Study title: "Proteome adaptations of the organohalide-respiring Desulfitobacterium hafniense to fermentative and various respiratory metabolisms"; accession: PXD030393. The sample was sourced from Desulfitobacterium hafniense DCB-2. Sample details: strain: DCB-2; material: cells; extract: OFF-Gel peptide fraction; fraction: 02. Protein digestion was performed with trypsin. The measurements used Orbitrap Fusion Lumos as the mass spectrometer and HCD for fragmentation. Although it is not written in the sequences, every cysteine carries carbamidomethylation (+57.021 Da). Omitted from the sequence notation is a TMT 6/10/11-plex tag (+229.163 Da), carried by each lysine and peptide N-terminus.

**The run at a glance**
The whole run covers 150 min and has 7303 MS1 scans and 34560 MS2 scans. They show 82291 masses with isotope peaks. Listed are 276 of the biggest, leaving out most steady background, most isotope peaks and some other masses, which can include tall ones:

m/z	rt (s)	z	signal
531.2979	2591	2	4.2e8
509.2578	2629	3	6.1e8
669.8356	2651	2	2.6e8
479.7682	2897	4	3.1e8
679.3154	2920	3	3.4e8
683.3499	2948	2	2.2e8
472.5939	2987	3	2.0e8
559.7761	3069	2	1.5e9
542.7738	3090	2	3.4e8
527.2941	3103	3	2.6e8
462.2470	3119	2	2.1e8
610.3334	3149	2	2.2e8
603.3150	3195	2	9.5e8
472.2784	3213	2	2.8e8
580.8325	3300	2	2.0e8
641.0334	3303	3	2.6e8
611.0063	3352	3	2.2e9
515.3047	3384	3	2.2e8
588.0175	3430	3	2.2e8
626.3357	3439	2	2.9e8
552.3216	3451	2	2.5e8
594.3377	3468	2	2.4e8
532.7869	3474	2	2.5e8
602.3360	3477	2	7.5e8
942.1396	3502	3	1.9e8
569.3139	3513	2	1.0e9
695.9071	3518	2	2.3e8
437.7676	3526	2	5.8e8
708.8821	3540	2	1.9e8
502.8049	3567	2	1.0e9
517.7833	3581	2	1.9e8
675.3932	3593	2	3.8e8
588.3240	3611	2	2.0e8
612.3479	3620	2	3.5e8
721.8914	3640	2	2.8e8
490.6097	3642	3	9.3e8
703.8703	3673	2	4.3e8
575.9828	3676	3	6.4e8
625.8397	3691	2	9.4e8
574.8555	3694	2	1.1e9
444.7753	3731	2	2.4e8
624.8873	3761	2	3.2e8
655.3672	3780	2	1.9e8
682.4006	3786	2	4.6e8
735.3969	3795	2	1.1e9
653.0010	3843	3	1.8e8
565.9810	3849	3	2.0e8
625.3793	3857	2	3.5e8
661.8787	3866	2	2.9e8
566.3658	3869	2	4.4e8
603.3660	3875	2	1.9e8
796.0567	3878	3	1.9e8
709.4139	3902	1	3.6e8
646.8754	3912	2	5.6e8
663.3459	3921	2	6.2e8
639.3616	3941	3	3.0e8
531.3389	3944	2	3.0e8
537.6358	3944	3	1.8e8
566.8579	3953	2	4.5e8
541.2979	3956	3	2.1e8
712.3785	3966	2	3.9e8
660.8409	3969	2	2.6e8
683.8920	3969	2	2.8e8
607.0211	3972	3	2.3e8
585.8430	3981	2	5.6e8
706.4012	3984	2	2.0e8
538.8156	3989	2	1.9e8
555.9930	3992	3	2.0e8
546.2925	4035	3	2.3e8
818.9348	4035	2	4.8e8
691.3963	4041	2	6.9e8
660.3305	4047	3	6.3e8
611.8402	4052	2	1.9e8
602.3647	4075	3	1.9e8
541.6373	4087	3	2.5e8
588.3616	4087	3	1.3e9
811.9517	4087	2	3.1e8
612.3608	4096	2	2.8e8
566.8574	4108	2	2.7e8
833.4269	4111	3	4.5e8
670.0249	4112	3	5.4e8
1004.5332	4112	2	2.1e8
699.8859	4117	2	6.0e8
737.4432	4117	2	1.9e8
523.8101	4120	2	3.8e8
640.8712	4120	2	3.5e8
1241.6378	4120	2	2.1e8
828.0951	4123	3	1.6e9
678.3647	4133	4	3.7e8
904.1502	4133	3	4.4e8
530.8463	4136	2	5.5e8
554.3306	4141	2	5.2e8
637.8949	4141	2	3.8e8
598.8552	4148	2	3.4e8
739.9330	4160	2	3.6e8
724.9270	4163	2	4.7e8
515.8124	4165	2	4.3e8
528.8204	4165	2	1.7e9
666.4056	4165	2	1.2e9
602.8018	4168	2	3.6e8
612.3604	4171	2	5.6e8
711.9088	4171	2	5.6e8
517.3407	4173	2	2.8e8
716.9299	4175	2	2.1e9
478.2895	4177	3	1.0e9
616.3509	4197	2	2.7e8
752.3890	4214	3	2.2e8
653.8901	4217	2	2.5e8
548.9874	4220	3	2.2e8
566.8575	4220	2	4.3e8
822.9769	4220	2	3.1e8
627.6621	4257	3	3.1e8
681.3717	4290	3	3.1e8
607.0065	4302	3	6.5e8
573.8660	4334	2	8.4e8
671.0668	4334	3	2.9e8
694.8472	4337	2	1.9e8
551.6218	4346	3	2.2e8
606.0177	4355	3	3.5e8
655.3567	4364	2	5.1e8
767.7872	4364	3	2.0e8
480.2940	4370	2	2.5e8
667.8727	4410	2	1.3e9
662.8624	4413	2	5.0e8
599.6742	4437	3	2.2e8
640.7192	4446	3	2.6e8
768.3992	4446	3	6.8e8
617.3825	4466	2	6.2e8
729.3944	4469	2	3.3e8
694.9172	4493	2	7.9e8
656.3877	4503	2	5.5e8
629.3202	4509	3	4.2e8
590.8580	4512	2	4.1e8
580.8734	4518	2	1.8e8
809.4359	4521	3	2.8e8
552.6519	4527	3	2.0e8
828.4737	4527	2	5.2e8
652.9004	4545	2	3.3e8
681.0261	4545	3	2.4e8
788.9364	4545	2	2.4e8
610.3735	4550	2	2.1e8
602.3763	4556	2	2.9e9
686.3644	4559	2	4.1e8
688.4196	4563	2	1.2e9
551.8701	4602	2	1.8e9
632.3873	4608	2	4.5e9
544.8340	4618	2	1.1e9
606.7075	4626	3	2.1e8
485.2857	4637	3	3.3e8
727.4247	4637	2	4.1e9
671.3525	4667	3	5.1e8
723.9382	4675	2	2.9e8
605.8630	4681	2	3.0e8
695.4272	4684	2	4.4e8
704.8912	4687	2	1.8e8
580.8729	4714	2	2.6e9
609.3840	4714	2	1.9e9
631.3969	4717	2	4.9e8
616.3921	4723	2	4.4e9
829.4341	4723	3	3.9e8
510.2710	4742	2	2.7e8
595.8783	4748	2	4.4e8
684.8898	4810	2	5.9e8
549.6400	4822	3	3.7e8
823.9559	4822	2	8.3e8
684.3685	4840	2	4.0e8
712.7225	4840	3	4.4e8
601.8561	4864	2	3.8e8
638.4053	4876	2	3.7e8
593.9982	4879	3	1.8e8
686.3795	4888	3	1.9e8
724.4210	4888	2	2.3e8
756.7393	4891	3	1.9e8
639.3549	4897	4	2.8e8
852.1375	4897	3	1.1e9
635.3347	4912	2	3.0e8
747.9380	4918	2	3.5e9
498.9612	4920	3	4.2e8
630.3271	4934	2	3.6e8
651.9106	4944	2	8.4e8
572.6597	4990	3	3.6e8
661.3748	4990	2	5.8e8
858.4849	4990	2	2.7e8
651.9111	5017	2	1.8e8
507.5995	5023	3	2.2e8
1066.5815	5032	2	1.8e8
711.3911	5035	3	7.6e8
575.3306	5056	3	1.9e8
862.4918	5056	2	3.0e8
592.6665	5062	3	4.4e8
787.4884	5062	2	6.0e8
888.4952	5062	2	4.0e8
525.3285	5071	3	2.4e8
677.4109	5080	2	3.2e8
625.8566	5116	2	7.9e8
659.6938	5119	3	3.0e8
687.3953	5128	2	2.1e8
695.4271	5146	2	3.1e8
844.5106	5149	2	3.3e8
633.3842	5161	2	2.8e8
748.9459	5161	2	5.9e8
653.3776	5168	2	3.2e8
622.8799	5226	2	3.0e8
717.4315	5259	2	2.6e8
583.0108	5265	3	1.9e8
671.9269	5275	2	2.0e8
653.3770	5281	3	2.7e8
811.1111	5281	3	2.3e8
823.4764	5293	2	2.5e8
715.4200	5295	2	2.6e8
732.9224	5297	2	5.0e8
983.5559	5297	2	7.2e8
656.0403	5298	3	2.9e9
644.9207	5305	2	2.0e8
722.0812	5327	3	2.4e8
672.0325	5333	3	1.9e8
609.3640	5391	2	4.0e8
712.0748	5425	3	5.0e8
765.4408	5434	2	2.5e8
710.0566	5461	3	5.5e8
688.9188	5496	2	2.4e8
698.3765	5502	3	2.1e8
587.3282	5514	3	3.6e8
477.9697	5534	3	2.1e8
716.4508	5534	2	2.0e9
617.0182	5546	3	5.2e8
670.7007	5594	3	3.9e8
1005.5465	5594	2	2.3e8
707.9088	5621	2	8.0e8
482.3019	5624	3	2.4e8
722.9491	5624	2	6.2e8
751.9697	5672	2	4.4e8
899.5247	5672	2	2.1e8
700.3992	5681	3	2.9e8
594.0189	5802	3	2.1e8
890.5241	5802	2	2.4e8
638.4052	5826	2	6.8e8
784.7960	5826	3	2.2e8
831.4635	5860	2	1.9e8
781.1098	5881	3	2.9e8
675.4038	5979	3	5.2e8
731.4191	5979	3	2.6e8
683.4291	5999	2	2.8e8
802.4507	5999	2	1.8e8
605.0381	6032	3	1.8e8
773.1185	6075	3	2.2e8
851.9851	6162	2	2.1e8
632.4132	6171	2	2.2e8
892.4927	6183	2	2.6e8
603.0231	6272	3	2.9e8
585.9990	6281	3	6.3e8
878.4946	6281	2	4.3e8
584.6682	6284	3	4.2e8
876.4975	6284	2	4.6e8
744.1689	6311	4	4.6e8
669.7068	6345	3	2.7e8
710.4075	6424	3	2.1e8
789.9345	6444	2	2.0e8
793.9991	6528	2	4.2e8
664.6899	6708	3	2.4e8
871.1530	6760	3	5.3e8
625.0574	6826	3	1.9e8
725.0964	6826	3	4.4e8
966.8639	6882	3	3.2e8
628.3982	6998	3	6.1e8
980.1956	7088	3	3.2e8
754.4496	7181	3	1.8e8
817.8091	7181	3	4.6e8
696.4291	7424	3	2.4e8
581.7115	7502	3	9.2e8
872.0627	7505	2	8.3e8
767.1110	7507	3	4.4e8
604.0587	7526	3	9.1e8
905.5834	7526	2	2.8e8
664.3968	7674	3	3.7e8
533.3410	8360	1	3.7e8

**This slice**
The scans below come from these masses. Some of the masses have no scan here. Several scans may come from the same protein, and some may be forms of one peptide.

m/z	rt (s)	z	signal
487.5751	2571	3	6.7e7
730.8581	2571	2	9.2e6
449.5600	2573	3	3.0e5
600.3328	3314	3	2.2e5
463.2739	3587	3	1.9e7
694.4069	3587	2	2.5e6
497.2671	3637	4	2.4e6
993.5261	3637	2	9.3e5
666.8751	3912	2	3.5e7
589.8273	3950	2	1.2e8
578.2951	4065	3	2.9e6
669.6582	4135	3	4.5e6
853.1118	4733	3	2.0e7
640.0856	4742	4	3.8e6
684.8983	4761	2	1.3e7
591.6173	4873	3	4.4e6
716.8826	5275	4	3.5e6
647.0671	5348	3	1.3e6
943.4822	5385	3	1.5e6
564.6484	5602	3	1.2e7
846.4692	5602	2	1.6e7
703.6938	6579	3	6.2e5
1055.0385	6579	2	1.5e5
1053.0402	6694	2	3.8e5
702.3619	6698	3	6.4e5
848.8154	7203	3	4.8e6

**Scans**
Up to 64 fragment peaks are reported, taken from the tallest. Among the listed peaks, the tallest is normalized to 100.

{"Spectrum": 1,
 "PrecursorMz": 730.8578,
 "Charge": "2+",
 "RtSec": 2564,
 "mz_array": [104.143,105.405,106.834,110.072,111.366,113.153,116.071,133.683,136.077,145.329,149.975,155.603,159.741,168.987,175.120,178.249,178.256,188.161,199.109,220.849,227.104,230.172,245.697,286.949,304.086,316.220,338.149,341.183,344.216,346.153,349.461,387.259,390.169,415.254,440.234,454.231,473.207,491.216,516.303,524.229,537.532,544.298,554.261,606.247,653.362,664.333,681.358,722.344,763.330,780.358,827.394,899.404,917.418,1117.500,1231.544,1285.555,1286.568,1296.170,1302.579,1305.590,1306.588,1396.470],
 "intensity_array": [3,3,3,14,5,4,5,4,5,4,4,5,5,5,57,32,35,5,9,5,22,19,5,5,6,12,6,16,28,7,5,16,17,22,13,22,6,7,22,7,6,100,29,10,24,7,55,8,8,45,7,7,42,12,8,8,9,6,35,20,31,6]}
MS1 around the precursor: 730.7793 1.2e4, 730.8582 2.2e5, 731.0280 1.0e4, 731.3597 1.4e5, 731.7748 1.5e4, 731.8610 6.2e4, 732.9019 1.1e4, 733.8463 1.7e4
Interpretation: NAEHPEYTDR (0.99)
Marked peaks: 175.120 -> y1, 554.261 -> y4, 780.358 -> y6, 917.418 -> y7, 1117.500 -> y9, 344.216 -> b1, 415.254 -> b2, 544.298 -> b3, 681.358 -> b4, 454.231 -> b6++, 763.330 -> y6-NH3, 899.404 -> y7-H2O, 664.333 -> b4-NH3, 316.220 -> a1, 387.259 -> a2, 516.303 -> a3, 653.362 -> a4, 722.344 -> precursor-NH3++, 199.109 -> PE-CO internal, 227.104 -> PE internal, 338.149 -> AEH internal, 390.169 -> PEY internal, 491.216 -> PEYT internal, 606.247 -> PEYTD internal, 110.072 -> immonium H, 136.077 -> immonium Y, 230.172 -> cleaved tag

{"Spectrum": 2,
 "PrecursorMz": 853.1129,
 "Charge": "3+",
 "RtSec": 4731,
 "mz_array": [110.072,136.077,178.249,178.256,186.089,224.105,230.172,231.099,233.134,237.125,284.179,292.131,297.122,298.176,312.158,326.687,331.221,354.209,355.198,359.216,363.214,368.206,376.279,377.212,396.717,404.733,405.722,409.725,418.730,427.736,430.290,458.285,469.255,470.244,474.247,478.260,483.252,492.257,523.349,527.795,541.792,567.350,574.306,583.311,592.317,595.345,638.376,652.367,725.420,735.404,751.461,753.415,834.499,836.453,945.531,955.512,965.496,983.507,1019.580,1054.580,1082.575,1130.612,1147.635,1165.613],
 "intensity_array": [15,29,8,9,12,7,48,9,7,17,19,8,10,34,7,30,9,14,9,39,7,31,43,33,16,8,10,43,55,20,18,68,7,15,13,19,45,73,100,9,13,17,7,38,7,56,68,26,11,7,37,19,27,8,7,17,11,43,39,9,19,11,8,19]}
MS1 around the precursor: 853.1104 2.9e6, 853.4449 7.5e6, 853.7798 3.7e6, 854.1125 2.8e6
Interpretation: EVHGTTEVTYQGQM(+15.99)IDFK (0.99)
Marked peaks: 376.279 -> y1, 523.349 -> y2, 638.376 -> y3, 751.461 -> y4, 359.216 -> b1, 458.285 -> b2, 595.345 -> b3, 298.176 -> b3++, 652.367 -> b4, 326.687 -> b4++, 753.415 -> b5, 377.212 -> b5++, 427.736 -> b6++, 983.507 -> b7, 492.257 -> b7++, 1082.575 -> b8, 541.792 -> b8++, 592.317 -> b9++, 834.499 -> y5-CH4SO, 1019.580 -> y7-CH4SO, 1147.635 -> y8-CH4SO, 735.404 -> b5-H2O, 368.206 -> b5-H2O++, 836.453 -> b6-H2O, 418.730 -> b6-H2O++, 965.496 -> b7-H2O, 483.252 -> b7-H2O++, 1165.613 -> b9-H2O, 583.311 -> b9-H2O++, 331.221 -> a1, 430.290 -> a2, 567.350 -> a3, 725.420 -> a5, 955.512 -> a7, 1054.580 -> a8, 186.089 -> QG internal, 231.099 -> TE internal, 292.131 -> YQ internal, 110.072 -> immonium H, 136.077 -> immonium Y, 230.172 -> cleaved tag

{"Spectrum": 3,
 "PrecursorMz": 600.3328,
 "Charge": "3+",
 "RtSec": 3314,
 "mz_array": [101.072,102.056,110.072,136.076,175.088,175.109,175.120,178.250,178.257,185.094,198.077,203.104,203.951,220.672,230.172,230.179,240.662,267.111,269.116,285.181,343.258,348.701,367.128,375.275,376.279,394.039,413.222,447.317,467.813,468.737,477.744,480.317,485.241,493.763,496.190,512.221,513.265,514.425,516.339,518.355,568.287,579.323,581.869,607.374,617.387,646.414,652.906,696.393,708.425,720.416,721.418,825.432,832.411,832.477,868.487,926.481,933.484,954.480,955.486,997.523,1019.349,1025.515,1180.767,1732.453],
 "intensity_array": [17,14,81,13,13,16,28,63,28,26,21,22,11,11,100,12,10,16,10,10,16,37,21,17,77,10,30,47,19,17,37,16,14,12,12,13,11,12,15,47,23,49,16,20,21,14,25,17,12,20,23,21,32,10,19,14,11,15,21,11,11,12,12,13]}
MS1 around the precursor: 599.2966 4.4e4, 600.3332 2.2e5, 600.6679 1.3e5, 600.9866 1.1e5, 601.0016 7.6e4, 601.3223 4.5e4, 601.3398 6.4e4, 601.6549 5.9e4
Interpretation: IHTDEEAQQAAK (0.99)
Marked peaks: 376.279 -> y1, 447.317 -> y2, 518.355 -> y3, 646.414 -> y4, 343.258 -> b1, 480.317 -> b2, 240.662 -> b2++, 696.393 -> b4, 348.701 -> b4++, 825.432 -> b5, 413.222 -> b5++, 954.480 -> b6, 477.744 -> b6++, 1025.515 -> b7, 513.265 -> b7++, 468.737 -> b6-H2O++, 568.287 -> b8-H2O++, 926.481 -> a6, 997.523 -> a7, 101.072 -> immonium Q, 102.056 -> immonium E, 110.072 -> immonium H, 230.172 -> cleaved tag

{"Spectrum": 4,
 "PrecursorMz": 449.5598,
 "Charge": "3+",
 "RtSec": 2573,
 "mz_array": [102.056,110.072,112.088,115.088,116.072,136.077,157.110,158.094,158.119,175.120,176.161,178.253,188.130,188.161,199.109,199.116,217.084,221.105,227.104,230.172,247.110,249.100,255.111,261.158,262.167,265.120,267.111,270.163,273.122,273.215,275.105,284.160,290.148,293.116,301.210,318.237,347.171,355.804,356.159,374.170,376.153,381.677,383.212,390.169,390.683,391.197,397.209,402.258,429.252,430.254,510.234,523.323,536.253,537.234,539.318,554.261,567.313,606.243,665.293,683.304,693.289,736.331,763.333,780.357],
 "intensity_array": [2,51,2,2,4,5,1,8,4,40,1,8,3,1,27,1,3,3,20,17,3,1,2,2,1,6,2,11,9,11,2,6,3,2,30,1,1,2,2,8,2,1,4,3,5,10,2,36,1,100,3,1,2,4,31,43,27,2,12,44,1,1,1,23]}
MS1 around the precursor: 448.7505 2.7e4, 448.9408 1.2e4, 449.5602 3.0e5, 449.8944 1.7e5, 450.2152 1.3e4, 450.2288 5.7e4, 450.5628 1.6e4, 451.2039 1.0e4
Compared with scan 1, this peptide measures about 114.04 Da lighter. The two peak together, so the shorter may have broken off the longer in the ion source. The peaks in common include scan 1's y1, y4 and y6. Moved by the same mass, divided by the ion's charge: that scan's b2 to 301.210 (b1 here), b3 to 430.254 (b2 here), b4 to 567.313 (b3 here), b6++ to 397.209 (b5++ here).
Interpretation: AEHPEYTDR (0.99)
Marked peaks: 175.120 -> y1, 290.148 -> y2, 391.197 -> y3, 554.261 -> y4, 683.304 -> y5, 780.357 -> y6, 390.683 -> y6++, 301.210 -> b1, 430.254 -> b2, 567.313 -> b3, 284.160 -> b3++, 397.209 -> b5++, 157.110 -> y1-H2O, 158.094 -> y1-NH3, 273.122 -> y2-NH3, 374.170 -> y3-NH3, 536.253 -> y4-H2O, 537.234 -> y4-NH3, 665.293 -> y5-H2O, 763.333 -> y6-NH3, 381.677 -> y6-H2O++, 273.215 -> a1, 402.258 -> a2, 539.318 -> a3, 199.109 -> PE-CO internal, 217.084 -> TD internal, 227.104 -> PE internal, 247.110 -> YT-H2O internal, 249.100 -> EH-H2O internal, 265.120 -> YT internal, 267.111 -> EH internal, 275.105 -> EY-H2O internal, 293.116 -> EY internal, 390.169 -> PEY internal, 606.243 -> PEYTD internal, 102.056 -> immonium E, 110.072 -> immonium H, 112.088 -> immonium R-NH3, 136.077 -> immonium Y, 230.172 -> cleaved tag

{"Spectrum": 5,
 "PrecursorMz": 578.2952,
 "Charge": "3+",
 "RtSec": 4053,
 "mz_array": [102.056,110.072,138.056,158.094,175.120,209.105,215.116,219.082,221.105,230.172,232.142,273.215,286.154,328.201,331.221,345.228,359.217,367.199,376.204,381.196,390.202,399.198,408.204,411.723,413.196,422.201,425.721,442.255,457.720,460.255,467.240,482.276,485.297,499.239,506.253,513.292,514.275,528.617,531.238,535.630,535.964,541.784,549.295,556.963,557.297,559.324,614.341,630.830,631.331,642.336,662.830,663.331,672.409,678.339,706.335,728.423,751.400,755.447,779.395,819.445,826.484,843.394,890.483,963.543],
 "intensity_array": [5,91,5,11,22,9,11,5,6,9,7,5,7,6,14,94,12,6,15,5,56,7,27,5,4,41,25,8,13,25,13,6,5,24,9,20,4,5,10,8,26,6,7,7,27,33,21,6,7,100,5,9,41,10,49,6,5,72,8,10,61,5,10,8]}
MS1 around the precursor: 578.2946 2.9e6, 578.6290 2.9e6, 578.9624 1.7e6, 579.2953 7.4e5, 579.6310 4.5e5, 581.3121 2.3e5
Interpretation: EM(+15.99)AEHAM(+15.99)LVDLGR (0.99)
Marked peaks: 175.120 -> y1, 232.142 -> y2, 345.228 -> y3, 460.255 -> y4, 559.324 -> y5, 672.409 -> y6, 819.445 -> y7, 890.483 -> y8, 514.275 -> y9++, 359.217 -> b1, 506.253 -> b2, 706.335 -> b4, 843.394 -> b5, 422.201 -> b5++, 457.720 -> b6++, 531.238 -> b7++, 158.094 -> y1-NH3, 215.116 -> y2-NH3, 328.201 -> y3-NH3, 755.447 -> y7-CH4SO, 826.484 -> y8-CH4SO, 963.543 -> y9-CH4SO, 482.276 -> y9-CH4SO++, 442.255 -> b2-CH4SO, 513.292 -> b3-CH4SO, 642.336 -> b4-CH4SO, 779.395 -> b5-CH4SO, 413.196 -> b5-H2O++, 331.221 -> a1, 549.295 -> a3, 678.339 -> a4, 556.963 -> precursor-CH4SO+++, 209.105 -> HA internal, 219.082 -> M(+15.99)A internal, 102.056 -> immonium E, 110.072 -> immonium H, 230.172 -> cleaved tag

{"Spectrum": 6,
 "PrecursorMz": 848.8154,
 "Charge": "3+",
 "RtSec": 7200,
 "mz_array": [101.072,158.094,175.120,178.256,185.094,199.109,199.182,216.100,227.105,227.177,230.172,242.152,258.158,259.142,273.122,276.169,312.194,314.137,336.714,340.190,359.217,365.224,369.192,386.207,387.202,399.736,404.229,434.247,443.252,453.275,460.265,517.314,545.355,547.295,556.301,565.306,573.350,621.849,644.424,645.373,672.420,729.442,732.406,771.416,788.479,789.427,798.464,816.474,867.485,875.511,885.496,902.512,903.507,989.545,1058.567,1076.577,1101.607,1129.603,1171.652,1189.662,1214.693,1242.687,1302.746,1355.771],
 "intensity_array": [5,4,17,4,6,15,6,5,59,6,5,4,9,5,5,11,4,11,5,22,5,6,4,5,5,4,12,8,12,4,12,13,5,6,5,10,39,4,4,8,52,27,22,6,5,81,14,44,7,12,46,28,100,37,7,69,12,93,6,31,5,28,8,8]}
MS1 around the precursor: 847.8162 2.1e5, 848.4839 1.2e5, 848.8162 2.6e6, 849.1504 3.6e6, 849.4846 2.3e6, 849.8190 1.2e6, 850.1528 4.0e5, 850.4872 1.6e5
Interpretation: ETLVGSSPELLLSSIGSQIQTR (0.99)
Marked peaks: 175.120 -> y1, 276.169 -> y2, 404.229 -> y3, 517.314 -> y4, 645.373 -> y5, 732.406 -> y6, 789.427 -> y7, 902.512 -> y8, 989.545 -> y9, 1076.577 -> y10, 1189.662 -> y11, 1302.746 -> y12, 359.217 -> b1, 460.265 -> b2, 573.350 -> b3, 672.420 -> b4, 729.442 -> b5, 816.474 -> b6, 903.507 -> b7, 1129.603 -> b9, 1242.687 -> b10, 1355.771 -> b11, 158.094 -> y1-NH3, 258.158 -> y2-H2O, 259.142 -> y2-NH3, 387.202 -> y3-NH3, 771.416 -> y7-H2O, 1058.567 -> y10-H2O, 1171.652 -> y11-H2O, 798.464 -> b6-H2O, 885.496 -> b7-H2O, 545.355 -> a3, 644.424 -> a4, 788.479 -> a6, 875.511 -> a7, 1101.607 -> a9, 1214.693 -> a10, 185.094 -> SP internal, 199.109 -> PE-CO internal, 199.182 -> LL-CO internal, 216.100 -> SQ internal, 227.105 -> PE internal, 227.177 -> LL internal, 242.152 -> QI internal, 273.122 -> GSQ internal, 314.137 -> SPE internal, 340.190 -> PEL internal, 386.207 -> IGSQ internal, 453.275 -> PELL internal, 101.072 -> immonium Q, 230.172 -> cleaved tag

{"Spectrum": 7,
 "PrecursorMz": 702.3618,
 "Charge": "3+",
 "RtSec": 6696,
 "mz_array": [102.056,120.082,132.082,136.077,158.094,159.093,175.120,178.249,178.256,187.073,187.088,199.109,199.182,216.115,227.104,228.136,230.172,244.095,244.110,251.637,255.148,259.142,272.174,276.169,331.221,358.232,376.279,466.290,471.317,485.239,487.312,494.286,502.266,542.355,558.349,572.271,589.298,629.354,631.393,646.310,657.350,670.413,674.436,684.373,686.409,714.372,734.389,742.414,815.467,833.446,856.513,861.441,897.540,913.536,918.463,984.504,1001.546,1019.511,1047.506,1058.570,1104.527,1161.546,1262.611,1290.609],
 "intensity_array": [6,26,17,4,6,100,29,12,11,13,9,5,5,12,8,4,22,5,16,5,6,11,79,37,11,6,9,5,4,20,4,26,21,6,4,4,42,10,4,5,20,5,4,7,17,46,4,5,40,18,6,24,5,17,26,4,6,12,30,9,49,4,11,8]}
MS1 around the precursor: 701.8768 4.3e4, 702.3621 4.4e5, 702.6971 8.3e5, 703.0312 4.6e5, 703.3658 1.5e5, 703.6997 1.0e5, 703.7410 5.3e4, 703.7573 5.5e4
Interpretation: TYYGFGEGWILSPETR (0.99)
Marked peaks: 175.120 -> y1, 276.169 -> y2, 502.266 -> y4, 251.637 -> y4++, 589.298 -> y5, 815.467 -> y7, 1001.546 -> y8, 1058.570 -> y9, 331.221 -> b1, 494.286 -> b2, 657.350 -> b3, 714.372 -> b4, 861.441 -> b5, 918.463 -> b6, 1047.506 -> b7, 1104.527 -> b8, 1290.609 -> b9, 158.094 -> y1-NH3, 259.142 -> y2-NH3, 485.239 -> y4-NH3, 572.271 -> y5-NH3, 684.373 -> y6-H2O, 466.290 -> a2, 629.354 -> a3, 833.446 -> a5, 1019.511 -> a7, 1262.611 -> a9, 187.073 -> GE internal, 199.109 -> PE-CO internal, 216.115 -> GW-CO internal, 227.104 -> PE internal, 244.095 -> GEG internal, 244.110 -> GW internal, 102.056 -> immonium E, 120.082 -> immonium F, 136.077 -> immonium Y, 159.093 -> immonium W, 230.172 -> cleaved tag

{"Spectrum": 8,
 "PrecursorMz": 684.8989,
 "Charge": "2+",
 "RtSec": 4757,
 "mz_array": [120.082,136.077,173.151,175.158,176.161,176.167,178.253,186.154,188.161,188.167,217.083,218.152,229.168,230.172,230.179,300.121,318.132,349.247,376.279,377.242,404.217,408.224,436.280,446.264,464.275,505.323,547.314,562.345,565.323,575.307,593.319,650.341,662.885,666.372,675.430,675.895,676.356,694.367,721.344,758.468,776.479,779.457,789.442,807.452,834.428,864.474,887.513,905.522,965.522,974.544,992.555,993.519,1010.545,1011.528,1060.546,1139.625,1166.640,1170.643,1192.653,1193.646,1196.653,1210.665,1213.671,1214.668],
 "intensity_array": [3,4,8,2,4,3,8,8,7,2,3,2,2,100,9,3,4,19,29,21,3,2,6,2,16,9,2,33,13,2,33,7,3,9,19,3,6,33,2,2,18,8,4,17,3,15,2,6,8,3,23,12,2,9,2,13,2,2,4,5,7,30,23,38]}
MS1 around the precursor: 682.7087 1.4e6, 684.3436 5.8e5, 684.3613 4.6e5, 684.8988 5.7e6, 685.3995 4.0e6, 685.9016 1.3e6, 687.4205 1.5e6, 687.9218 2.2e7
Interpretation: FSETLGEK (0.99)
Marked peaks: 376.279 -> y1, 505.323 -> y2, 562.345 -> y3, 675.430 -> y4, 776.479 -> y5, 905.522 -> y6, 992.555 -> y7, 377.242 -> b1, 464.275 -> b2, 593.319 -> b3, 694.367 -> b4, 807.452 -> b5, 864.474 -> b6, 993.519 -> b7, 758.468 -> y5-H2O, 887.513 -> y6-H2O, 974.544 -> y7-H2O, 446.264 -> b2-H2O, 575.307 -> b3-H2O, 676.356 -> b4-H2O, 789.442 -> b5-H2O, 349.247 -> a1, 436.280 -> a2, 565.323 -> a3, 666.372 -> a4, 779.457 -> a5, 965.522 -> a7, 675.895 -> precursor-H2O++, 217.083 -> SE internal, 300.121 -> SET-H2O internal, 318.132 -> SET internal, 120.082 -> immonium F, 230.172 -> cleaved tag

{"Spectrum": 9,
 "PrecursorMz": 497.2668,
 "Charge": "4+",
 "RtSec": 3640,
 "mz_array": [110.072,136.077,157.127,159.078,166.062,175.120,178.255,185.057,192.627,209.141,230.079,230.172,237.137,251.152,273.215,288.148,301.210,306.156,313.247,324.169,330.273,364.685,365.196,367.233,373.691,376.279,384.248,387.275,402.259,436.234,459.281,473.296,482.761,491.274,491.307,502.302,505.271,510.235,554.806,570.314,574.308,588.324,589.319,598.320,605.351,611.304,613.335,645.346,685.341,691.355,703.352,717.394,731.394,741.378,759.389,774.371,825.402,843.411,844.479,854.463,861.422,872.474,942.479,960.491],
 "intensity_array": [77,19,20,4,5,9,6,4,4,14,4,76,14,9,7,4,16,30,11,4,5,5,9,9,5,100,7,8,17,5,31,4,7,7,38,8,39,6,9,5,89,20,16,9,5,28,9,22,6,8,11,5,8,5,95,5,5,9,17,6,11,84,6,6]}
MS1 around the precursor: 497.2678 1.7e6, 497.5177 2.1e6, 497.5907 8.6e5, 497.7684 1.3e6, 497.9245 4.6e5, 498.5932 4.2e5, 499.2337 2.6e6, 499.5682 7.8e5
Interpretation: ATGDANIHVSADNDK (0.99)
Marked peaks: 376.279 -> y1, 491.307 -> y2, 605.351 -> y3, 301.210 -> b1, 402.259 -> b2, 459.281 -> b3, 574.308 -> b4, 645.346 -> b5, 759.389 -> b6, 872.474 -> b7, 505.271 -> b8++, 554.806 -> b9++, 598.320 -> b10++, 691.355 -> b12++, 473.296 -> y2-H2O, 588.324 -> y3-NH3, 703.352 -> y4-NH3, 861.422 -> y6-NH3, 960.491 -> y7-NH3, 384.248 -> b2-H2O, 741.378 -> b6-H2O, 854.463 -> b7-H2O, 589.319 -> b10-H2O++, 273.215 -> a1, 731.394 -> a6, 844.479 -> a7, 159.078 -> TG internal, 209.141 -> HV-CO internal, 230.079 -> DN internal, 237.137 -> HV internal, 251.152 -> IH internal, 306.156 -> HVS-H2O internal, 324.169 -> HVS internal, 365.196 -> NIH internal, 436.234 -> ANIH internal, 110.072 -> immonium H, 230.172 -> cleaved tag

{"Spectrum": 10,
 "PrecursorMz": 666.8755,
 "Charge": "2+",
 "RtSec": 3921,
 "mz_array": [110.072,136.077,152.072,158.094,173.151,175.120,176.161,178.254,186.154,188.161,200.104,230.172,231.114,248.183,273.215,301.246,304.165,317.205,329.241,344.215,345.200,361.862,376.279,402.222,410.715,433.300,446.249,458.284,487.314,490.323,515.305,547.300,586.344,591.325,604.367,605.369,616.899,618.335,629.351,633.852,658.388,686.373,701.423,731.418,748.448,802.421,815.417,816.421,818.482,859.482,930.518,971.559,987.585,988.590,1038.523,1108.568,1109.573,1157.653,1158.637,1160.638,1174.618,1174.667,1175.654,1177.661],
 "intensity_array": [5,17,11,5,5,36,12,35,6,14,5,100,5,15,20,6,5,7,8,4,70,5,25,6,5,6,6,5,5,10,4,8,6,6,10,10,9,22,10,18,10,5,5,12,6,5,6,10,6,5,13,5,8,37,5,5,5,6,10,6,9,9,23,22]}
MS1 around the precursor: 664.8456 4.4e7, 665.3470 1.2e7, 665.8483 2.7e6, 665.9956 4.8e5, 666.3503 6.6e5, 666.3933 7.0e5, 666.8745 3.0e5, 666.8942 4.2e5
Interpretation: SETAIQAVER (0.99)
Marked peaks: 175.120 -> y1, 304.165 -> y2, 317.205 -> b1, 446.249 -> b2, 547.300 -> b3, 618.335 -> b4, 731.418 -> b5, 859.482 -> b6, 930.518 -> b7, 1158.637 -> b9, 158.094 -> y1-NH3, 230.172 -> cleaved tag

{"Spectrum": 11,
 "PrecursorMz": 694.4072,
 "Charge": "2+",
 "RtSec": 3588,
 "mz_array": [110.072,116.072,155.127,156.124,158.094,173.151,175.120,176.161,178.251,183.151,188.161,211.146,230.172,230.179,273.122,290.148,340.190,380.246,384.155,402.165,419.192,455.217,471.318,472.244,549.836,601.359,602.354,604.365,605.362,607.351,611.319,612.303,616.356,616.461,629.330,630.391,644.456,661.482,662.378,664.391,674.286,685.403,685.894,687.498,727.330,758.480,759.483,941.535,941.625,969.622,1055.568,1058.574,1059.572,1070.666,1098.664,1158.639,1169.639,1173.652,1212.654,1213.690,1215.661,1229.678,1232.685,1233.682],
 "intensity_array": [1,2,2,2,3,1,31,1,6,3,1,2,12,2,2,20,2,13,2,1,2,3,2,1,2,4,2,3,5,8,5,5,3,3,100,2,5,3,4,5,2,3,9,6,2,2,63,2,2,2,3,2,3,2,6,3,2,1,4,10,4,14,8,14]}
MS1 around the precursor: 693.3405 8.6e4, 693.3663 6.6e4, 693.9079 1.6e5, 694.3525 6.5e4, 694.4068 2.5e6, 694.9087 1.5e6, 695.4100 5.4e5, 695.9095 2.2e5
Interpretation: GKDPLEDR (0.98)
Marked peaks: 175.120 -> y1, 290.148 -> y2, 419.192 -> y3, 629.330 -> y5, 644.456 -> b2, 759.483 -> b3, 969.622 -> b5, 1098.664 -> b6, 549.836 -> b6++, 1213.690 -> b7, 607.351 -> b7++, 158.094 -> y1-NH3, 273.122 -> y2-NH3, 402.165 -> y3-NH3, 611.319 -> y5-H2O, 612.303 -> y5-NH3, 727.330 -> y6-NH3, 616.461 -> a2, 941.625 -> a5, 1070.666 -> a6, 685.403 -> precursor-H2O++, 685.894 -> precursor-NH3++, 183.151 -> PL-CO internal, 211.146 -> PL internal, 340.190 -> PLE internal, 455.217 -> DPLE internal, 230.172 -> cleaved tag

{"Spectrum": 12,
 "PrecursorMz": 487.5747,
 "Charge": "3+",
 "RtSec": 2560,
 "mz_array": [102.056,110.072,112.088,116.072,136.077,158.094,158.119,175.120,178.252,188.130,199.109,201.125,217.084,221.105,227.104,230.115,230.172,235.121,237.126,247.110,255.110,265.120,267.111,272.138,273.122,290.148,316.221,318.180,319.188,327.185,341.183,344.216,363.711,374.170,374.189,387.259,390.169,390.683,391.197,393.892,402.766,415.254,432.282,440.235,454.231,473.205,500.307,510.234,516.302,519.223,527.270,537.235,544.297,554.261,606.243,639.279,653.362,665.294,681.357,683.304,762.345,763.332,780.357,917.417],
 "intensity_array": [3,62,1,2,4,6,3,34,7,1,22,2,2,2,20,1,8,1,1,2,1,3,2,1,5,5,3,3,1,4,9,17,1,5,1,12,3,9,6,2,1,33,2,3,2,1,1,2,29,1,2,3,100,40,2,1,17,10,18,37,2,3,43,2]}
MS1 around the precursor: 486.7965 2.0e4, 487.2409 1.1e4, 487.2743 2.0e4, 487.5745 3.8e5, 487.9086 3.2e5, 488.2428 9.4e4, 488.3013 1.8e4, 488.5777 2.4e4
The same neutral mass as scan 1, at another charge and at about the same time. The peaks in common include that scan's b2, b3, b4, b6++, y1, y4, y6 and y7.
Interpretation: NAEHPEYTDR (0.99)
Marked peaks: 175.120 -> y1, 290.148 -> y2, 391.197 -> y3, 554.261 -> y4, 683.304 -> y5, 780.357 -> y6, 390.683 -> y6++, 917.417 -> y7, 344.216 -> b1, 415.254 -> b2, 544.297 -> b3, 681.357 -> b4, 341.183 -> b4++, 454.231 -> b6++, 158.094 -> y1-NH3, 272.138 -> y2-H2O, 273.122 -> y2-NH3, 374.170 -> y3-NH3, 537.235 -> y4-NH3, 665.294 -> y5-H2O, 762.345 -> y6-H2O, 763.332 -> y6-NH3, 527.270 -> b3-NH3, 316.221 -> a1, 387.259 -> a2, 516.302 -> a3, 653.362 -> a4, 199.109 -> PE-CO internal, 217.084 -> TD internal, 227.104 -> PE internal, 235.121 -> HP internal, 237.126 -> YT-CO internal, 247.110 -> YT-H2O internal, 265.120 -> YT internal, 267.111 -> EH internal, 390.169 -> PEY internal, 606.243 -> PEYTD internal, 102.056 -> immonium E, 110.072 -> immonium H, 112.088 -> immonium R-NH3, 136.077 -> immonium Y, 230.172 -> cleaved tag

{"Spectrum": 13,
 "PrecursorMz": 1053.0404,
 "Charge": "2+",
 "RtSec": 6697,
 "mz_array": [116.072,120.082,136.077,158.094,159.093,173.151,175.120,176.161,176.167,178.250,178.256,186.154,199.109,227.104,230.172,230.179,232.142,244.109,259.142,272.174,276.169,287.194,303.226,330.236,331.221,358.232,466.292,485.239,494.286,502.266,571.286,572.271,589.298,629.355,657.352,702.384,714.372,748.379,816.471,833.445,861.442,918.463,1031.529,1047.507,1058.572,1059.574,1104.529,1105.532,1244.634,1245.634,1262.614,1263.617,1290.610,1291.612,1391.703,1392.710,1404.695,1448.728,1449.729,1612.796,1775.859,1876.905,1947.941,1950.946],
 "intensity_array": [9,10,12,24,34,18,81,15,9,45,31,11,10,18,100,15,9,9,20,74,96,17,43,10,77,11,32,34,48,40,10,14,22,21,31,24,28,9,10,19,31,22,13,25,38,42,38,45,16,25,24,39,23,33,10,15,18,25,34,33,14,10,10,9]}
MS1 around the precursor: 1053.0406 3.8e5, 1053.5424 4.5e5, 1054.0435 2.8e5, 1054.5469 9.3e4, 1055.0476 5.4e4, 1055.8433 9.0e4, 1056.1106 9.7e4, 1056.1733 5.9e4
Same neutral mass as scan 7, in a different charge state and at about the same time. The peaks in common include scan 7's b7, b8, b9, y1, y2, y4, y5 and y9.
Interpretation: TYYGFGEGWILSPETR (0.99)
Marked peaks: 175.120 -> y1, 276.169 -> y2, 502.266 -> y4, 589.298 -> y5, 702.384 -> y6, 1058.572 -> y9, 1244.634 -> y11, 1391.703 -> y12, 1448.728 -> y13, 331.221 -> b1, 494.286 -> b2, 657.352 -> b3, 714.372 -> b4, 861.442 -> b5, 918.463 -> b6, 1047.507 -> b7, 1104.529 -> b8, 1290.610 -> b9, 158.094 -> y1-NH3, 259.142 -> y2-NH3, 485.239 -> y4-NH3, 571.286 -> y5-H2O, 572.271 -> y5-NH3, 303.226 -> a1, 466.292 -> a2, 629.355 -> a3, 833.445 -> a5, 1262.614 -> a9, 199.109 -> PE-CO internal, 227.104 -> PE internal, 244.109 -> GW internal, 120.082 -> immonium F, 136.077 -> immonium Y, 159.093 -> immonium W, 230.172 -> cleaved tag, 1059.574 -> y9 M+1, 1105.532 -> b8 M+1, 1245.634 -> y11 M+1, 1291.612 -> b9 M+1, 1392.710 -> y12 M+1, 1449.729 -> y13 M+1

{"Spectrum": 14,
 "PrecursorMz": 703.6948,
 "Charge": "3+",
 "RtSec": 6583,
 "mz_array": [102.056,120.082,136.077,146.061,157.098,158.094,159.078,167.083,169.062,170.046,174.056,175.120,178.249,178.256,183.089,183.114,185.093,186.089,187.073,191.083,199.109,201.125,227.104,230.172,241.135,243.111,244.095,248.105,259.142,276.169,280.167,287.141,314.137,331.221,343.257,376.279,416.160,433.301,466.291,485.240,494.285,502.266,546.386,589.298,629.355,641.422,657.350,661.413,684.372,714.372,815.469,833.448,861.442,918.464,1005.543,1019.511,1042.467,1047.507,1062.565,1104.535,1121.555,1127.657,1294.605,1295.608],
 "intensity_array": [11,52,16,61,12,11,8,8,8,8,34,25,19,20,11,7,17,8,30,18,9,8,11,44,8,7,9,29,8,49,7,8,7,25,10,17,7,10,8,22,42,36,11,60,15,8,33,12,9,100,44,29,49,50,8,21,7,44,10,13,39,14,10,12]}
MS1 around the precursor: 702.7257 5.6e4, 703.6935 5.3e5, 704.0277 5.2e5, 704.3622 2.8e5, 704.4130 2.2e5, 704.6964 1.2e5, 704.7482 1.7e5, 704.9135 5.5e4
Against scan 13, the neutral mass is about 4.00 Da heavier. Shared peaks include that scan's b5, b6, b7, b8, y1, y2, y4 and y5. Moved by the same mass: that scan's b9 to 1294.605, y9 to 1062.565.
Interpretation: TYYGFGEGW(+3.99)ILSPETR (0.90)
Marked peaks: 175.120 -> y1, 276.169 -> y2, 502.266 -> y4, 589.298 -> y5, 815.469 -> y7, 1005.543 -> y8, 1062.565 -> y9, 331.221 -> b1, 494.285 -> b2, 657.350 -> b3, 714.372 -> b4, 861.442 -> b5, 918.464 -> b6, 1047.507 -> b7, 1104.535 -> b8, 1294.605 -> b9, 158.094 -> y1-NH3, 259.142 -> y2-NH3, 485.240 -> y4-NH3, 684.372 -> y6-H2O, 466.291 -> a2, 629.355 -> a3, 833.448 -> a5, 1019.511 -> a7, 157.098 -> SP-CO internal, 159.078 -> GE-CO internal, 167.083 -> SP-H2O internal, 169.062 -> GE-H2O internal, 183.114 -> LS-H2O internal, 185.093 -> SP internal, 187.073 -> GE internal, 199.109 -> PE-CO internal, 201.125 -> LS internal, 227.104 -> PE internal, 244.095 -> GEG internal, 248.105 -> GW(+3.99) internal, 314.137 -> SPE internal, 102.056 -> immonium E, 120.082 -> immonium F, 136.077 -> immonium Y, 230.172 -> cleaved tag, 1295.608 -> b9 M+1

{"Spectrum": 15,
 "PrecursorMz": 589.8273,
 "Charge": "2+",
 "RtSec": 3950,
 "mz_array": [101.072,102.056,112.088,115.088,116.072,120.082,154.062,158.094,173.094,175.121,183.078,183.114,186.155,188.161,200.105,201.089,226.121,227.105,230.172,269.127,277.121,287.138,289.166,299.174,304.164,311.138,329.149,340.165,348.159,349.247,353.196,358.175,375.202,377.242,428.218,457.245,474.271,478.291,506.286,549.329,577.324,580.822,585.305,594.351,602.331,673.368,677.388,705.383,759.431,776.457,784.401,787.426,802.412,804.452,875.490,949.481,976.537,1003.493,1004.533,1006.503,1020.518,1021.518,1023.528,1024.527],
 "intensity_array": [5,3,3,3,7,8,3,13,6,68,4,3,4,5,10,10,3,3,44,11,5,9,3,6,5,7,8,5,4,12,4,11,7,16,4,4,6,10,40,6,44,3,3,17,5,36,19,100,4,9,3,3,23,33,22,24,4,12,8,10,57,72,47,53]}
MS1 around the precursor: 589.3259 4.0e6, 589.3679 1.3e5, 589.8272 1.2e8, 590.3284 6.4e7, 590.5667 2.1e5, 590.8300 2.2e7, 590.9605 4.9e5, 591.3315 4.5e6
Interpretation: FEAQVAER (0.99)
Marked peaks: 175.121 -> y1, 304.164 -> y2, 375.202 -> y3, 474.271 -> y4, 602.331 -> y5, 673.368 -> y6, 802.412 -> y7, 377.242 -> b1, 506.286 -> b2, 577.324 -> b3, 705.383 -> b4, 804.452 -> b5, 875.490 -> b6, 1004.533 -> b7, 158.094 -> y1-NH3, 287.138 -> y2-NH3, 358.175 -> y3-NH3, 457.245 -> y4-NH3, 585.305 -> y5-NH3, 784.401 -> y7-H2O, 787.426 -> b5-NH3, 349.247 -> a1, 478.291 -> a2, 549.329 -> a3, 677.388 -> a4, 776.457 -> a5, 976.537 -> a7, 580.822 -> precursor-H2O++, 173.094 -> EA-CO internal, 183.078 -> EA-H2O internal, 200.105 -> AQ internal, 201.089 -> EA internal, 299.174 -> AQV internal, 311.138 -> EAQ-H2O internal, 329.149 -> EAQ internal, 428.218 -> EAQV internal, 101.072 -> immonium Q, 102.056 -> immonium E, 112.088 -> immonium R-NH3, 120.082 -> immonium F, 230.172 -> cleaved tag

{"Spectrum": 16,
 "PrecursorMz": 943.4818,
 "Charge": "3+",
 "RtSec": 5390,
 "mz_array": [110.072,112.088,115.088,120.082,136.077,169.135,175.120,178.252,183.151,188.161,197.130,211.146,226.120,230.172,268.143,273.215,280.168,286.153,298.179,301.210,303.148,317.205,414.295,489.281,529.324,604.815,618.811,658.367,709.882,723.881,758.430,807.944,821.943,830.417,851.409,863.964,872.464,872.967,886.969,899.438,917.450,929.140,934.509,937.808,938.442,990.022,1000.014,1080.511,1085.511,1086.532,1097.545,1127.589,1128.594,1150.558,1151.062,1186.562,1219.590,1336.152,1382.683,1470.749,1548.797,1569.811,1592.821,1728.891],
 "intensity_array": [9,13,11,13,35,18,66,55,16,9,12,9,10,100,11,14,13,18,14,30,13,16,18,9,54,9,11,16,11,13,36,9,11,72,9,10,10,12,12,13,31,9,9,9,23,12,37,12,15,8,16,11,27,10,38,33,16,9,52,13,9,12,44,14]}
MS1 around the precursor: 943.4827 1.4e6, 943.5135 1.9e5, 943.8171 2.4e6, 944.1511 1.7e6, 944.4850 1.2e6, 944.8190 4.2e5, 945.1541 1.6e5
Interpretation: ALDEGDSYRPLPVTFSTTCSVQR (0.99)
Marked peaks: 175.120 -> y1, 489.281 -> y4, 851.409 -> y7, 938.442 -> y8, 1085.511 -> y9, 1186.562 -> y10, 1382.683 -> y12, 1592.821 -> y14, 1000.014 -> y17++, 1150.558 -> y20++, 301.210 -> b1, 414.295 -> b2, 529.324 -> b3, 658.367 -> b4, 830.417 -> b6, 917.450 -> b7, 1080.511 -> b8, 618.811 -> b9++, 723.881 -> b11++, 821.943 -> b13++, 872.464 -> b14++, 286.153 -> y2-NH3, 899.438 -> b7-H2O, 1219.590 -> b9-NH3, 273.215 -> a1, 937.808 -> precursor-NH3+++, 169.135 -> PV-CO internal, 183.151 -> PL-CO internal, 197.130 -> PV internal, 211.146 -> PL internal, 280.168 -> PVT-H2O internal, 298.179 -> PVT internal, 112.088 -> immonium R-NH3, 120.082 -> immonium F, 136.077 -> immonium Y, 230.172 -> cleaved tag, 872.967 -> b14++ M+1

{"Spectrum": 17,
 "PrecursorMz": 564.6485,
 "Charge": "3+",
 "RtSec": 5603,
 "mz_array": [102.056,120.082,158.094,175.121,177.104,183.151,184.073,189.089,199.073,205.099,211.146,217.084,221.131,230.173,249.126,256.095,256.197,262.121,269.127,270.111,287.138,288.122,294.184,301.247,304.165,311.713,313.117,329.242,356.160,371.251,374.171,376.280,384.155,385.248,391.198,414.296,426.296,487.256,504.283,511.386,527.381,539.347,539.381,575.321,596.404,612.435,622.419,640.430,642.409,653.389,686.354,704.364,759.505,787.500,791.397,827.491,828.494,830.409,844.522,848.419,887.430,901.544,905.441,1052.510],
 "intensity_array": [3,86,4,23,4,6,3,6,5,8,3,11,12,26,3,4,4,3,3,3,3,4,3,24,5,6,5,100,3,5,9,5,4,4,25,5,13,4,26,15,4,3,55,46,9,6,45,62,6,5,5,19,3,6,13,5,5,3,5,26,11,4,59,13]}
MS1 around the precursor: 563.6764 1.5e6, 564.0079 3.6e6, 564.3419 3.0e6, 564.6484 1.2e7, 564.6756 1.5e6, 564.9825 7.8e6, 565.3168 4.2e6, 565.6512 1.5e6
Interpretation: VPITFGGSEALSER (0.99)
Marked peaks: 175.121 -> y1, 304.165 -> y2, 391.198 -> y3, 504.283 -> y4, 575.321 -> y5, 704.364 -> y6, 791.397 -> y7, 848.419 -> y8, 905.441 -> y9, 1052.510 -> y10, 329.242 -> b1, 426.296 -> b2, 539.381 -> b3, 640.430 -> b4, 787.500 -> b5, 844.522 -> b6, 901.544 -> b7, 158.094 -> y1-NH3, 287.138 -> y2-NH3, 374.171 -> y3-NH3, 487.256 -> y4-NH3, 686.354 -> y6-H2O, 830.409 -> y8-H2O, 887.430 -> y9-H2O, 622.419 -> b4-H2O, 301.247 -> a1, 511.386 -> a3, 612.435 -> a4, 759.505 -> a5, 177.104 -> FG-CO internal, 183.151 -> PI-CO internal, 189.089 -> SE-CO internal, 199.073 -> SE-H2O internal, 205.099 -> FG internal, 211.146 -> PI internal, 217.084 -> SE internal, 221.131 -> TF-CO internal, 249.126 -> TF internal, 262.121 -> FGG internal, 270.111 -> SEA-H2O internal, 288.122 -> SEA internal, 102.056 -> immonium E, 120.082 -> immonium F, 230.173 -> cleaved tag

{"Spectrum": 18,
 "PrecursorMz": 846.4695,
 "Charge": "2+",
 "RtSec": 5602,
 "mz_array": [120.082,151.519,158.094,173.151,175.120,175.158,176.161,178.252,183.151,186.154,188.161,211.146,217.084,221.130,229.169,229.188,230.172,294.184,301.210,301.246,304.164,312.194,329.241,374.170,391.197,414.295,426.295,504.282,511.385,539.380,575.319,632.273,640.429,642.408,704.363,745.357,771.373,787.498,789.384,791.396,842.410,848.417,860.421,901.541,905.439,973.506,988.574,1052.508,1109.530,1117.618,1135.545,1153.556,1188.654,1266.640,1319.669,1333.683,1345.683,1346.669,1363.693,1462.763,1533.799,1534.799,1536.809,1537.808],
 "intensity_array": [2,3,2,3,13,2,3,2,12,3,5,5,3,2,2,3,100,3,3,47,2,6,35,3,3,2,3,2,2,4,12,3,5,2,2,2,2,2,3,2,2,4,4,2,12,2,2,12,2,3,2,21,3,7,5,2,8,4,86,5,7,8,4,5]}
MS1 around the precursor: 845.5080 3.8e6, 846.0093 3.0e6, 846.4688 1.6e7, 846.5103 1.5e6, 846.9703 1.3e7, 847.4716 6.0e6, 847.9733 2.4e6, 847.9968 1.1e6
The same neutral mass as scan 17, at another charge and at about the same time. Shared peaks include scan 17's y3, y4, y5, y6, y7, y8, y9 and y10.
Interpretation: VPITFGGSEALSER (0.99)
Marked peaks: 175.120 -> y1, 304.164 -> y2, 391.197 -> y3, 504.282 -> y4, 575.319 -> y5, 704.363 -> y6, 791.396 -> y7, 848.417 -> y8, 905.439 -> y9, 1052.508 -> y10, 1153.556 -> y11, 1266.640 -> y12, 1363.693 -> y13, 329.241 -> b1, 426.295 -> b2, 539.380 -> b3, 640.429 -> b4, 787.498 -> b5, 901.541 -> b7, 988.574 -> b8, 1117.618 -> b9, 1188.654 -> b10, 158.094 -> y1-NH3, 374.170 -> y3-NH3, 1135.545 -> y11-H2O, 1345.683 -> y13-H2O, 1346.669 -> y13-NH3, 301.246 -> a1, 511.385 -> a3, 183.151 -> PI-CO internal, 211.146 -> PI internal, 217.084 -> SE internal, 294.184 -> PIT-H2O internal, 312.194 -> PIT internal, 120.082 -> immonium F, 230.172 -> cleaved tag

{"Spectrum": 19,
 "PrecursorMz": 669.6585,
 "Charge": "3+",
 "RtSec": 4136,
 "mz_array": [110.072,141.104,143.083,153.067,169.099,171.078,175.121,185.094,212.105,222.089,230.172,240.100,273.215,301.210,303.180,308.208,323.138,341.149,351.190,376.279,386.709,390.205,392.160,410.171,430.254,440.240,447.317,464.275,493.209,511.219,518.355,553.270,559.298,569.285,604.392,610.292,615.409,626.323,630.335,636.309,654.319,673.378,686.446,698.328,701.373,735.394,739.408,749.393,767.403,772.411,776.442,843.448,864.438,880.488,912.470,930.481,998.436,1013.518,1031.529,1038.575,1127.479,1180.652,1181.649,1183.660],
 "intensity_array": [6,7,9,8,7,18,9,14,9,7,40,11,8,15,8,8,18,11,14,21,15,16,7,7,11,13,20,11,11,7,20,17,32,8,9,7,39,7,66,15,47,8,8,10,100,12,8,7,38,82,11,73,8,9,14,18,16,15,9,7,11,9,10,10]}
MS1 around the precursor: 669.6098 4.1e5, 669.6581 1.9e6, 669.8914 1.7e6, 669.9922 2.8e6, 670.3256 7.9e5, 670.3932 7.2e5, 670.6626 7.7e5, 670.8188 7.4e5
Interpretation: CYTLLEGNEEEHQR (0.99)
Marked peaks: 175.121 -> y1, 303.180 -> y2, 440.240 -> y3, 569.285 -> y4, 698.328 -> y5, 998.436 -> y8, 1127.479 -> y9, 390.205 -> b1, 553.270 -> b2, 654.319 -> b3, 767.403 -> b4, 880.488 -> b5, 636.309 -> b3-H2O, 749.393 -> b4-H2O, 626.323 -> a3, 739.408 -> a4, 110.072 -> immonium H, 230.172 -> cleaved tag

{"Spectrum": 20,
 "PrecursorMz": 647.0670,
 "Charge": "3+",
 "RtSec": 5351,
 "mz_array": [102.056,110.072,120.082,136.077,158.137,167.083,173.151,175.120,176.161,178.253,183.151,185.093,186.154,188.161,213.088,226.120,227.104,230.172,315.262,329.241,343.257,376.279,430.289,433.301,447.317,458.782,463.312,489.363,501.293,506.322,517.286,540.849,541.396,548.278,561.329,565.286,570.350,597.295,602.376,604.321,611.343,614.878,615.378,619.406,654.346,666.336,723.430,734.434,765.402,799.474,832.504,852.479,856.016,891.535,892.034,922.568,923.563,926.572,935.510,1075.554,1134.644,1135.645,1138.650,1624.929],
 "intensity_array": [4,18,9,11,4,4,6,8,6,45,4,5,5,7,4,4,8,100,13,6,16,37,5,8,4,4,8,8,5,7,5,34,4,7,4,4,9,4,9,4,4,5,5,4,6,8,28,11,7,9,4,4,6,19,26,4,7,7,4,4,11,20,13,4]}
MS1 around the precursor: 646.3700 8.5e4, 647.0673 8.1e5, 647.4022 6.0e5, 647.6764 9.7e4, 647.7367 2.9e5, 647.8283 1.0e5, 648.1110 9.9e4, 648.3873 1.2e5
Interpretation: LYLDETELKK (0.95)
Marked peaks: 376.279 -> y1, 343.257 -> b1, 506.322 -> b2, 619.406 -> b3, 734.434 -> b4, 1075.554 -> b7-H2O, 315.262 -> a1, 102.056 -> immonium E, 136.077 -> immonium Y, 230.172 -> cleaved tag

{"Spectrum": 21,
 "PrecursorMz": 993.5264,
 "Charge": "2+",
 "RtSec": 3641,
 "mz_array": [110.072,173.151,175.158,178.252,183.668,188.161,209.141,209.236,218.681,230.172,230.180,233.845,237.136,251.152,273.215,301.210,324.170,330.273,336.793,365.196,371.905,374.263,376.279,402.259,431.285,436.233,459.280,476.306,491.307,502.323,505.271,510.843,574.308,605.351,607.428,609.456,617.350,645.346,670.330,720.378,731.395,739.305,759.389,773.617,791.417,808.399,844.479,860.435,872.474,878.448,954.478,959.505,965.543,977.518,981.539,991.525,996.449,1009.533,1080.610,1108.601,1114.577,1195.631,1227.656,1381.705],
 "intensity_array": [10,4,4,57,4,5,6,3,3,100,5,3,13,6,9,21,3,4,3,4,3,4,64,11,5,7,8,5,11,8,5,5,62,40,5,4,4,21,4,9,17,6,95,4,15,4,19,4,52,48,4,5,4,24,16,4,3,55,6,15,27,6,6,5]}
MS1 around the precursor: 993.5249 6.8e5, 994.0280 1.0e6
Same neutral mass as scan 9, in a different charge state and at about the same time. Shared peaks include scan 9's b4, b5, b6, b7, b8++, y1, y2 and y3.
Interpretation: ATGDANIHVSADNDK (0.99)
Marked peaks: 376.279 -> y1, 491.307 -> y2, 605.351 -> y3, 720.378 -> y4, 791.417 -> y5, 878.448 -> y6, 977.518 -> y7, 1114.577 -> y8, 1227.656 -> y9, 301.210 -> b1, 402.259 -> b2, 459.280 -> b3, 574.308 -> b4, 645.346 -> b5, 759.389 -> b6, 872.474 -> b7, 1009.533 -> b8, 505.271 -> b8++, 1108.601 -> b9, 1195.631 -> b10, 1381.705 -> b12, 860.435 -> y6-H2O, 959.505 -> y7-H2O, 991.525 -> b8-H2O, 273.215 -> a1, 374.263 -> a2, 431.285 -> a3, 617.350 -> a5, 731.395 -> a6, 844.479 -> a7, 981.539 -> a8, 1080.610 -> a9, 209.141 -> HV-CO internal, 237.136 -> HV internal, 251.152 -> IH internal, 324.170 -> HVS internal, 365.196 -> NIH internal, 436.233 -> ANIH internal, 110.072 -> immonium H, 230.172 -> cleaved tag

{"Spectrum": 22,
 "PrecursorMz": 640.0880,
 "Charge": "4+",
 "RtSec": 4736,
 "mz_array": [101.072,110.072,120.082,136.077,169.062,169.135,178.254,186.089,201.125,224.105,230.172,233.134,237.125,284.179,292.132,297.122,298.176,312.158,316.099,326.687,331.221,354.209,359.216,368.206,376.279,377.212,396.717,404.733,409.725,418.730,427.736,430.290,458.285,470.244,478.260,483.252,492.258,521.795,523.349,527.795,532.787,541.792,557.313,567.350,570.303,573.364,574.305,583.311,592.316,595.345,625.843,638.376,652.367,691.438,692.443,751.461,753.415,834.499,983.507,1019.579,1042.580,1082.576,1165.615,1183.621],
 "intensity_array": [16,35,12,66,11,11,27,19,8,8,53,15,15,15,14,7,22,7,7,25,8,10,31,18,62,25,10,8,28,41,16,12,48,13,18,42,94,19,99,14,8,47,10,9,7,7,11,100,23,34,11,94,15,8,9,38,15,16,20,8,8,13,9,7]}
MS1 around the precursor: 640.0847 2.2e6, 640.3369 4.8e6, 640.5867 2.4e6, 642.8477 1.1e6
Same neutral mass as scan 2, in a different charge state and at about the same time. The peaks in common include scan 2's b7++, b8, b8++, b9++, y1, y2, y3 and y4.
Interpretation: EVHGTTEVTYQGQM(+15.99)IDFK (0.99)
Marked peaks: 376.279 -> y1, 523.349 -> y2, 638.376 -> y3, 751.461 -> y4, 359.216 -> b1, 458.285 -> b2, 595.345 -> b3, 298.176 -> b3++, 652.367 -> b4, 326.687 -> b4++, 753.415 -> b5, 377.212 -> b5++, 427.736 -> b6++, 983.507 -> b7, 492.258 -> b7++, 1082.576 -> b8, 541.792 -> b8++, 1183.621 -> b9, 592.316 -> b9++, 834.499 -> y5-CH4SO, 1019.579 -> y7-CH4SO, 368.206 -> b5-H2O++, 418.730 -> b6-H2O++, 483.252 -> b7-H2O++, 532.787 -> b8-H2O++, 1165.615 -> b9-H2O, 583.311 -> b9-H2O++, 331.221 -> a1, 430.290 -> a2, 567.350 -> a3, 186.089 -> QG internal, 201.125 -> VT internal, 292.132 -> YQ internal, 101.072 -> immonium Q, 110.072 -> immonium H, 120.082 -> immonium F, 136.077 -> immonium Y, 230.172 -> cleaved tag

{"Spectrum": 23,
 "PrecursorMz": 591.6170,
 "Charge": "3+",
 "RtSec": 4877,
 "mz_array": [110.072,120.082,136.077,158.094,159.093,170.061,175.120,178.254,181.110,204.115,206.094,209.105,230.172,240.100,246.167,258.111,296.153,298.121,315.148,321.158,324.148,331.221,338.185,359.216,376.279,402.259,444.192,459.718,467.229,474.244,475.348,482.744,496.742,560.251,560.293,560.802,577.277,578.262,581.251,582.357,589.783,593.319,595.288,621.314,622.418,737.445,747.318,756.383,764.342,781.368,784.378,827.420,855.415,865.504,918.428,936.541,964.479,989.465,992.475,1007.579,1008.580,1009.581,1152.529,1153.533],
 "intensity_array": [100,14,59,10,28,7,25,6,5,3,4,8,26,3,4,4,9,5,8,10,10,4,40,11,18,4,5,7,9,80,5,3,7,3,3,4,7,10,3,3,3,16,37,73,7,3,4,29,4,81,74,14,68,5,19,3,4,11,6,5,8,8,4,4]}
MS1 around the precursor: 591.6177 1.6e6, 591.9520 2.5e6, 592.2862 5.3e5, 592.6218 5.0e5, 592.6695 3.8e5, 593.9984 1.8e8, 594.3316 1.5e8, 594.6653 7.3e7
Interpretation: EDFYAHWQEYR (0.99)
Marked peaks: 175.120 -> y1, 338.185 -> y2, 467.229 -> y3, 595.288 -> y4, 781.368 -> y5, 918.428 -> y6, 459.718 -> y6++, 989.465 -> y7, 1152.529 -> y8, 359.216 -> b1, 474.244 -> b2, 621.314 -> b3, 784.378 -> b4, 855.415 -> b5, 992.475 -> b6, 496.742 -> b6++, 589.783 -> b7++, 158.094 -> y1-NH3, 321.158 -> y2-NH3, 577.277 -> y4-H2O, 578.262 -> y4-NH3, 764.342 -> y5-NH3, 331.221 -> a1, 593.319 -> a3, 756.383 -> a4, 827.420 -> a5, 964.479 -> a6, 181.110 -> AH-CO internal, 209.105 -> AH internal, 240.100 -> QE-H2O internal, 258.111 -> QE internal, 296.153 -> HW-CO internal, 315.148 -> WQ internal, 324.148 -> HW internal, 444.192 -> WQE internal, 581.251 -> HWQE internal, 110.072 -> immonium H, 120.082 -> immonium F, 136.077 -> immonium Y, 159.093 -> immonium W, 230.172 -> cleaved tag, 1153.533 -> y8 M+1

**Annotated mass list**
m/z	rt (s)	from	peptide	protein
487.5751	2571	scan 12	NAEHPEYTDR	lysS
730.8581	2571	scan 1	NAEHPEYTDR	lysS
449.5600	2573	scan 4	AEHPEYTDR	lysS
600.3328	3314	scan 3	IHTDEEAQQAAK	lysS
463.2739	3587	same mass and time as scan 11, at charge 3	GKDPLEDR	Anthranilate synthase (B8FVH8)
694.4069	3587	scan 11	GKDPLEDR	Anthranilate synthase (B8FVH8)
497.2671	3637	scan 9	ATGDANIHVSADNDK	Flagellar hook-associated protein 2 (B8FTT2)
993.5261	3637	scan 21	ATGDANIHVSADNDK	Flagellar hook-associated protein 2 (B8FTT2)
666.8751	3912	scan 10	SETAIQAVER	rplY
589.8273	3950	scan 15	FEAQVAER	lysS
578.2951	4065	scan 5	EM(+15.99)AEHAM(+15.99)LVDLGR	Anthranilate synthase (B8FVH8)
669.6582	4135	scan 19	CYTLLEGNEEEHQR	Anthranilate synthase (B8FVH8)
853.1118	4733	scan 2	EVHGTTEVTYQGQM(+15.99)IDFK	lysS
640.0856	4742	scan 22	EVHGTTEVTYQGQM(+15.99)IDFK	lysS
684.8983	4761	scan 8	FSETLGEK	Anthranilate synthase (B8FVH8)
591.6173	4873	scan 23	EDFYAHWQEYR	Uncharacterized protein (B8FTW9)
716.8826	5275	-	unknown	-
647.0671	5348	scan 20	LYLDETELKK	Flagellar hook-associated protein 2 (B8FTT2)
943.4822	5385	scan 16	ALDEGDSYRPLPVTFSTTCSVQR	Uncharacterized protein (B8FTW9)
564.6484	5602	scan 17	VPITFGGSEALSER	rplY
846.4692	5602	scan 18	VPITFGGSEALSER	rplY
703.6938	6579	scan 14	TYYGFGEGW(+3.99)ILSPETR	Anthranilate synthase (B8FVH8)
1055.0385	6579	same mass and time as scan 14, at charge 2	TYYGFGEGW(+3.99)ILSPETR	Anthranilate synthase (B8FVH8)
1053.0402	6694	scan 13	TYYGFGEGWILSPETR	Anthranilate synthase (B8FVH8)
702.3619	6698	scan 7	TYYGFGEGWILSPETR	Anthranilate synthase (B8FVH8)
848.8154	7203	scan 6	ETLVGSSPELLLSSIGSQIQTR	Anthranilate synthase (B8FVH8)

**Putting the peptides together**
- Scans 1, 2, 3, 4, 12, 15 and 22: 5 peptides of Lysine--tRNA ligase (lysS, B8FZE8). These scans cover residues 286-303, 326-337, 385-394 and 421-428 of its 488 residues.
- Scans 5, 6, 7, 8, 11, 13, 14 and 19: 6 peptides of Anthranilate synthase (Dhaf_4375, B8FVH8). These scans cover residues 27-64, 273-294, 303-310 and 322-334 of its 477 residues.
- Scans 9, 20 and 21: 2 peptides of Flagellar hook-associated protein 2 (Dhaf_4166, B8FTT2). These scans cover residues 268-282 and 389-398 of its 510 residues.
- Scans 10, 17 and 18: 2 peptides of Large ribosomal subunit protein bL25 (rplY, B8FW28). These scans cover residues 2-11 and 101-114 of its 179 residues.
- Scans 16 and 23: 2 peptides of Uncharacterized protein (Dhaf_4204, B8FTW9). These scans cover residues 35-45 and 52-74 of its 99 residues.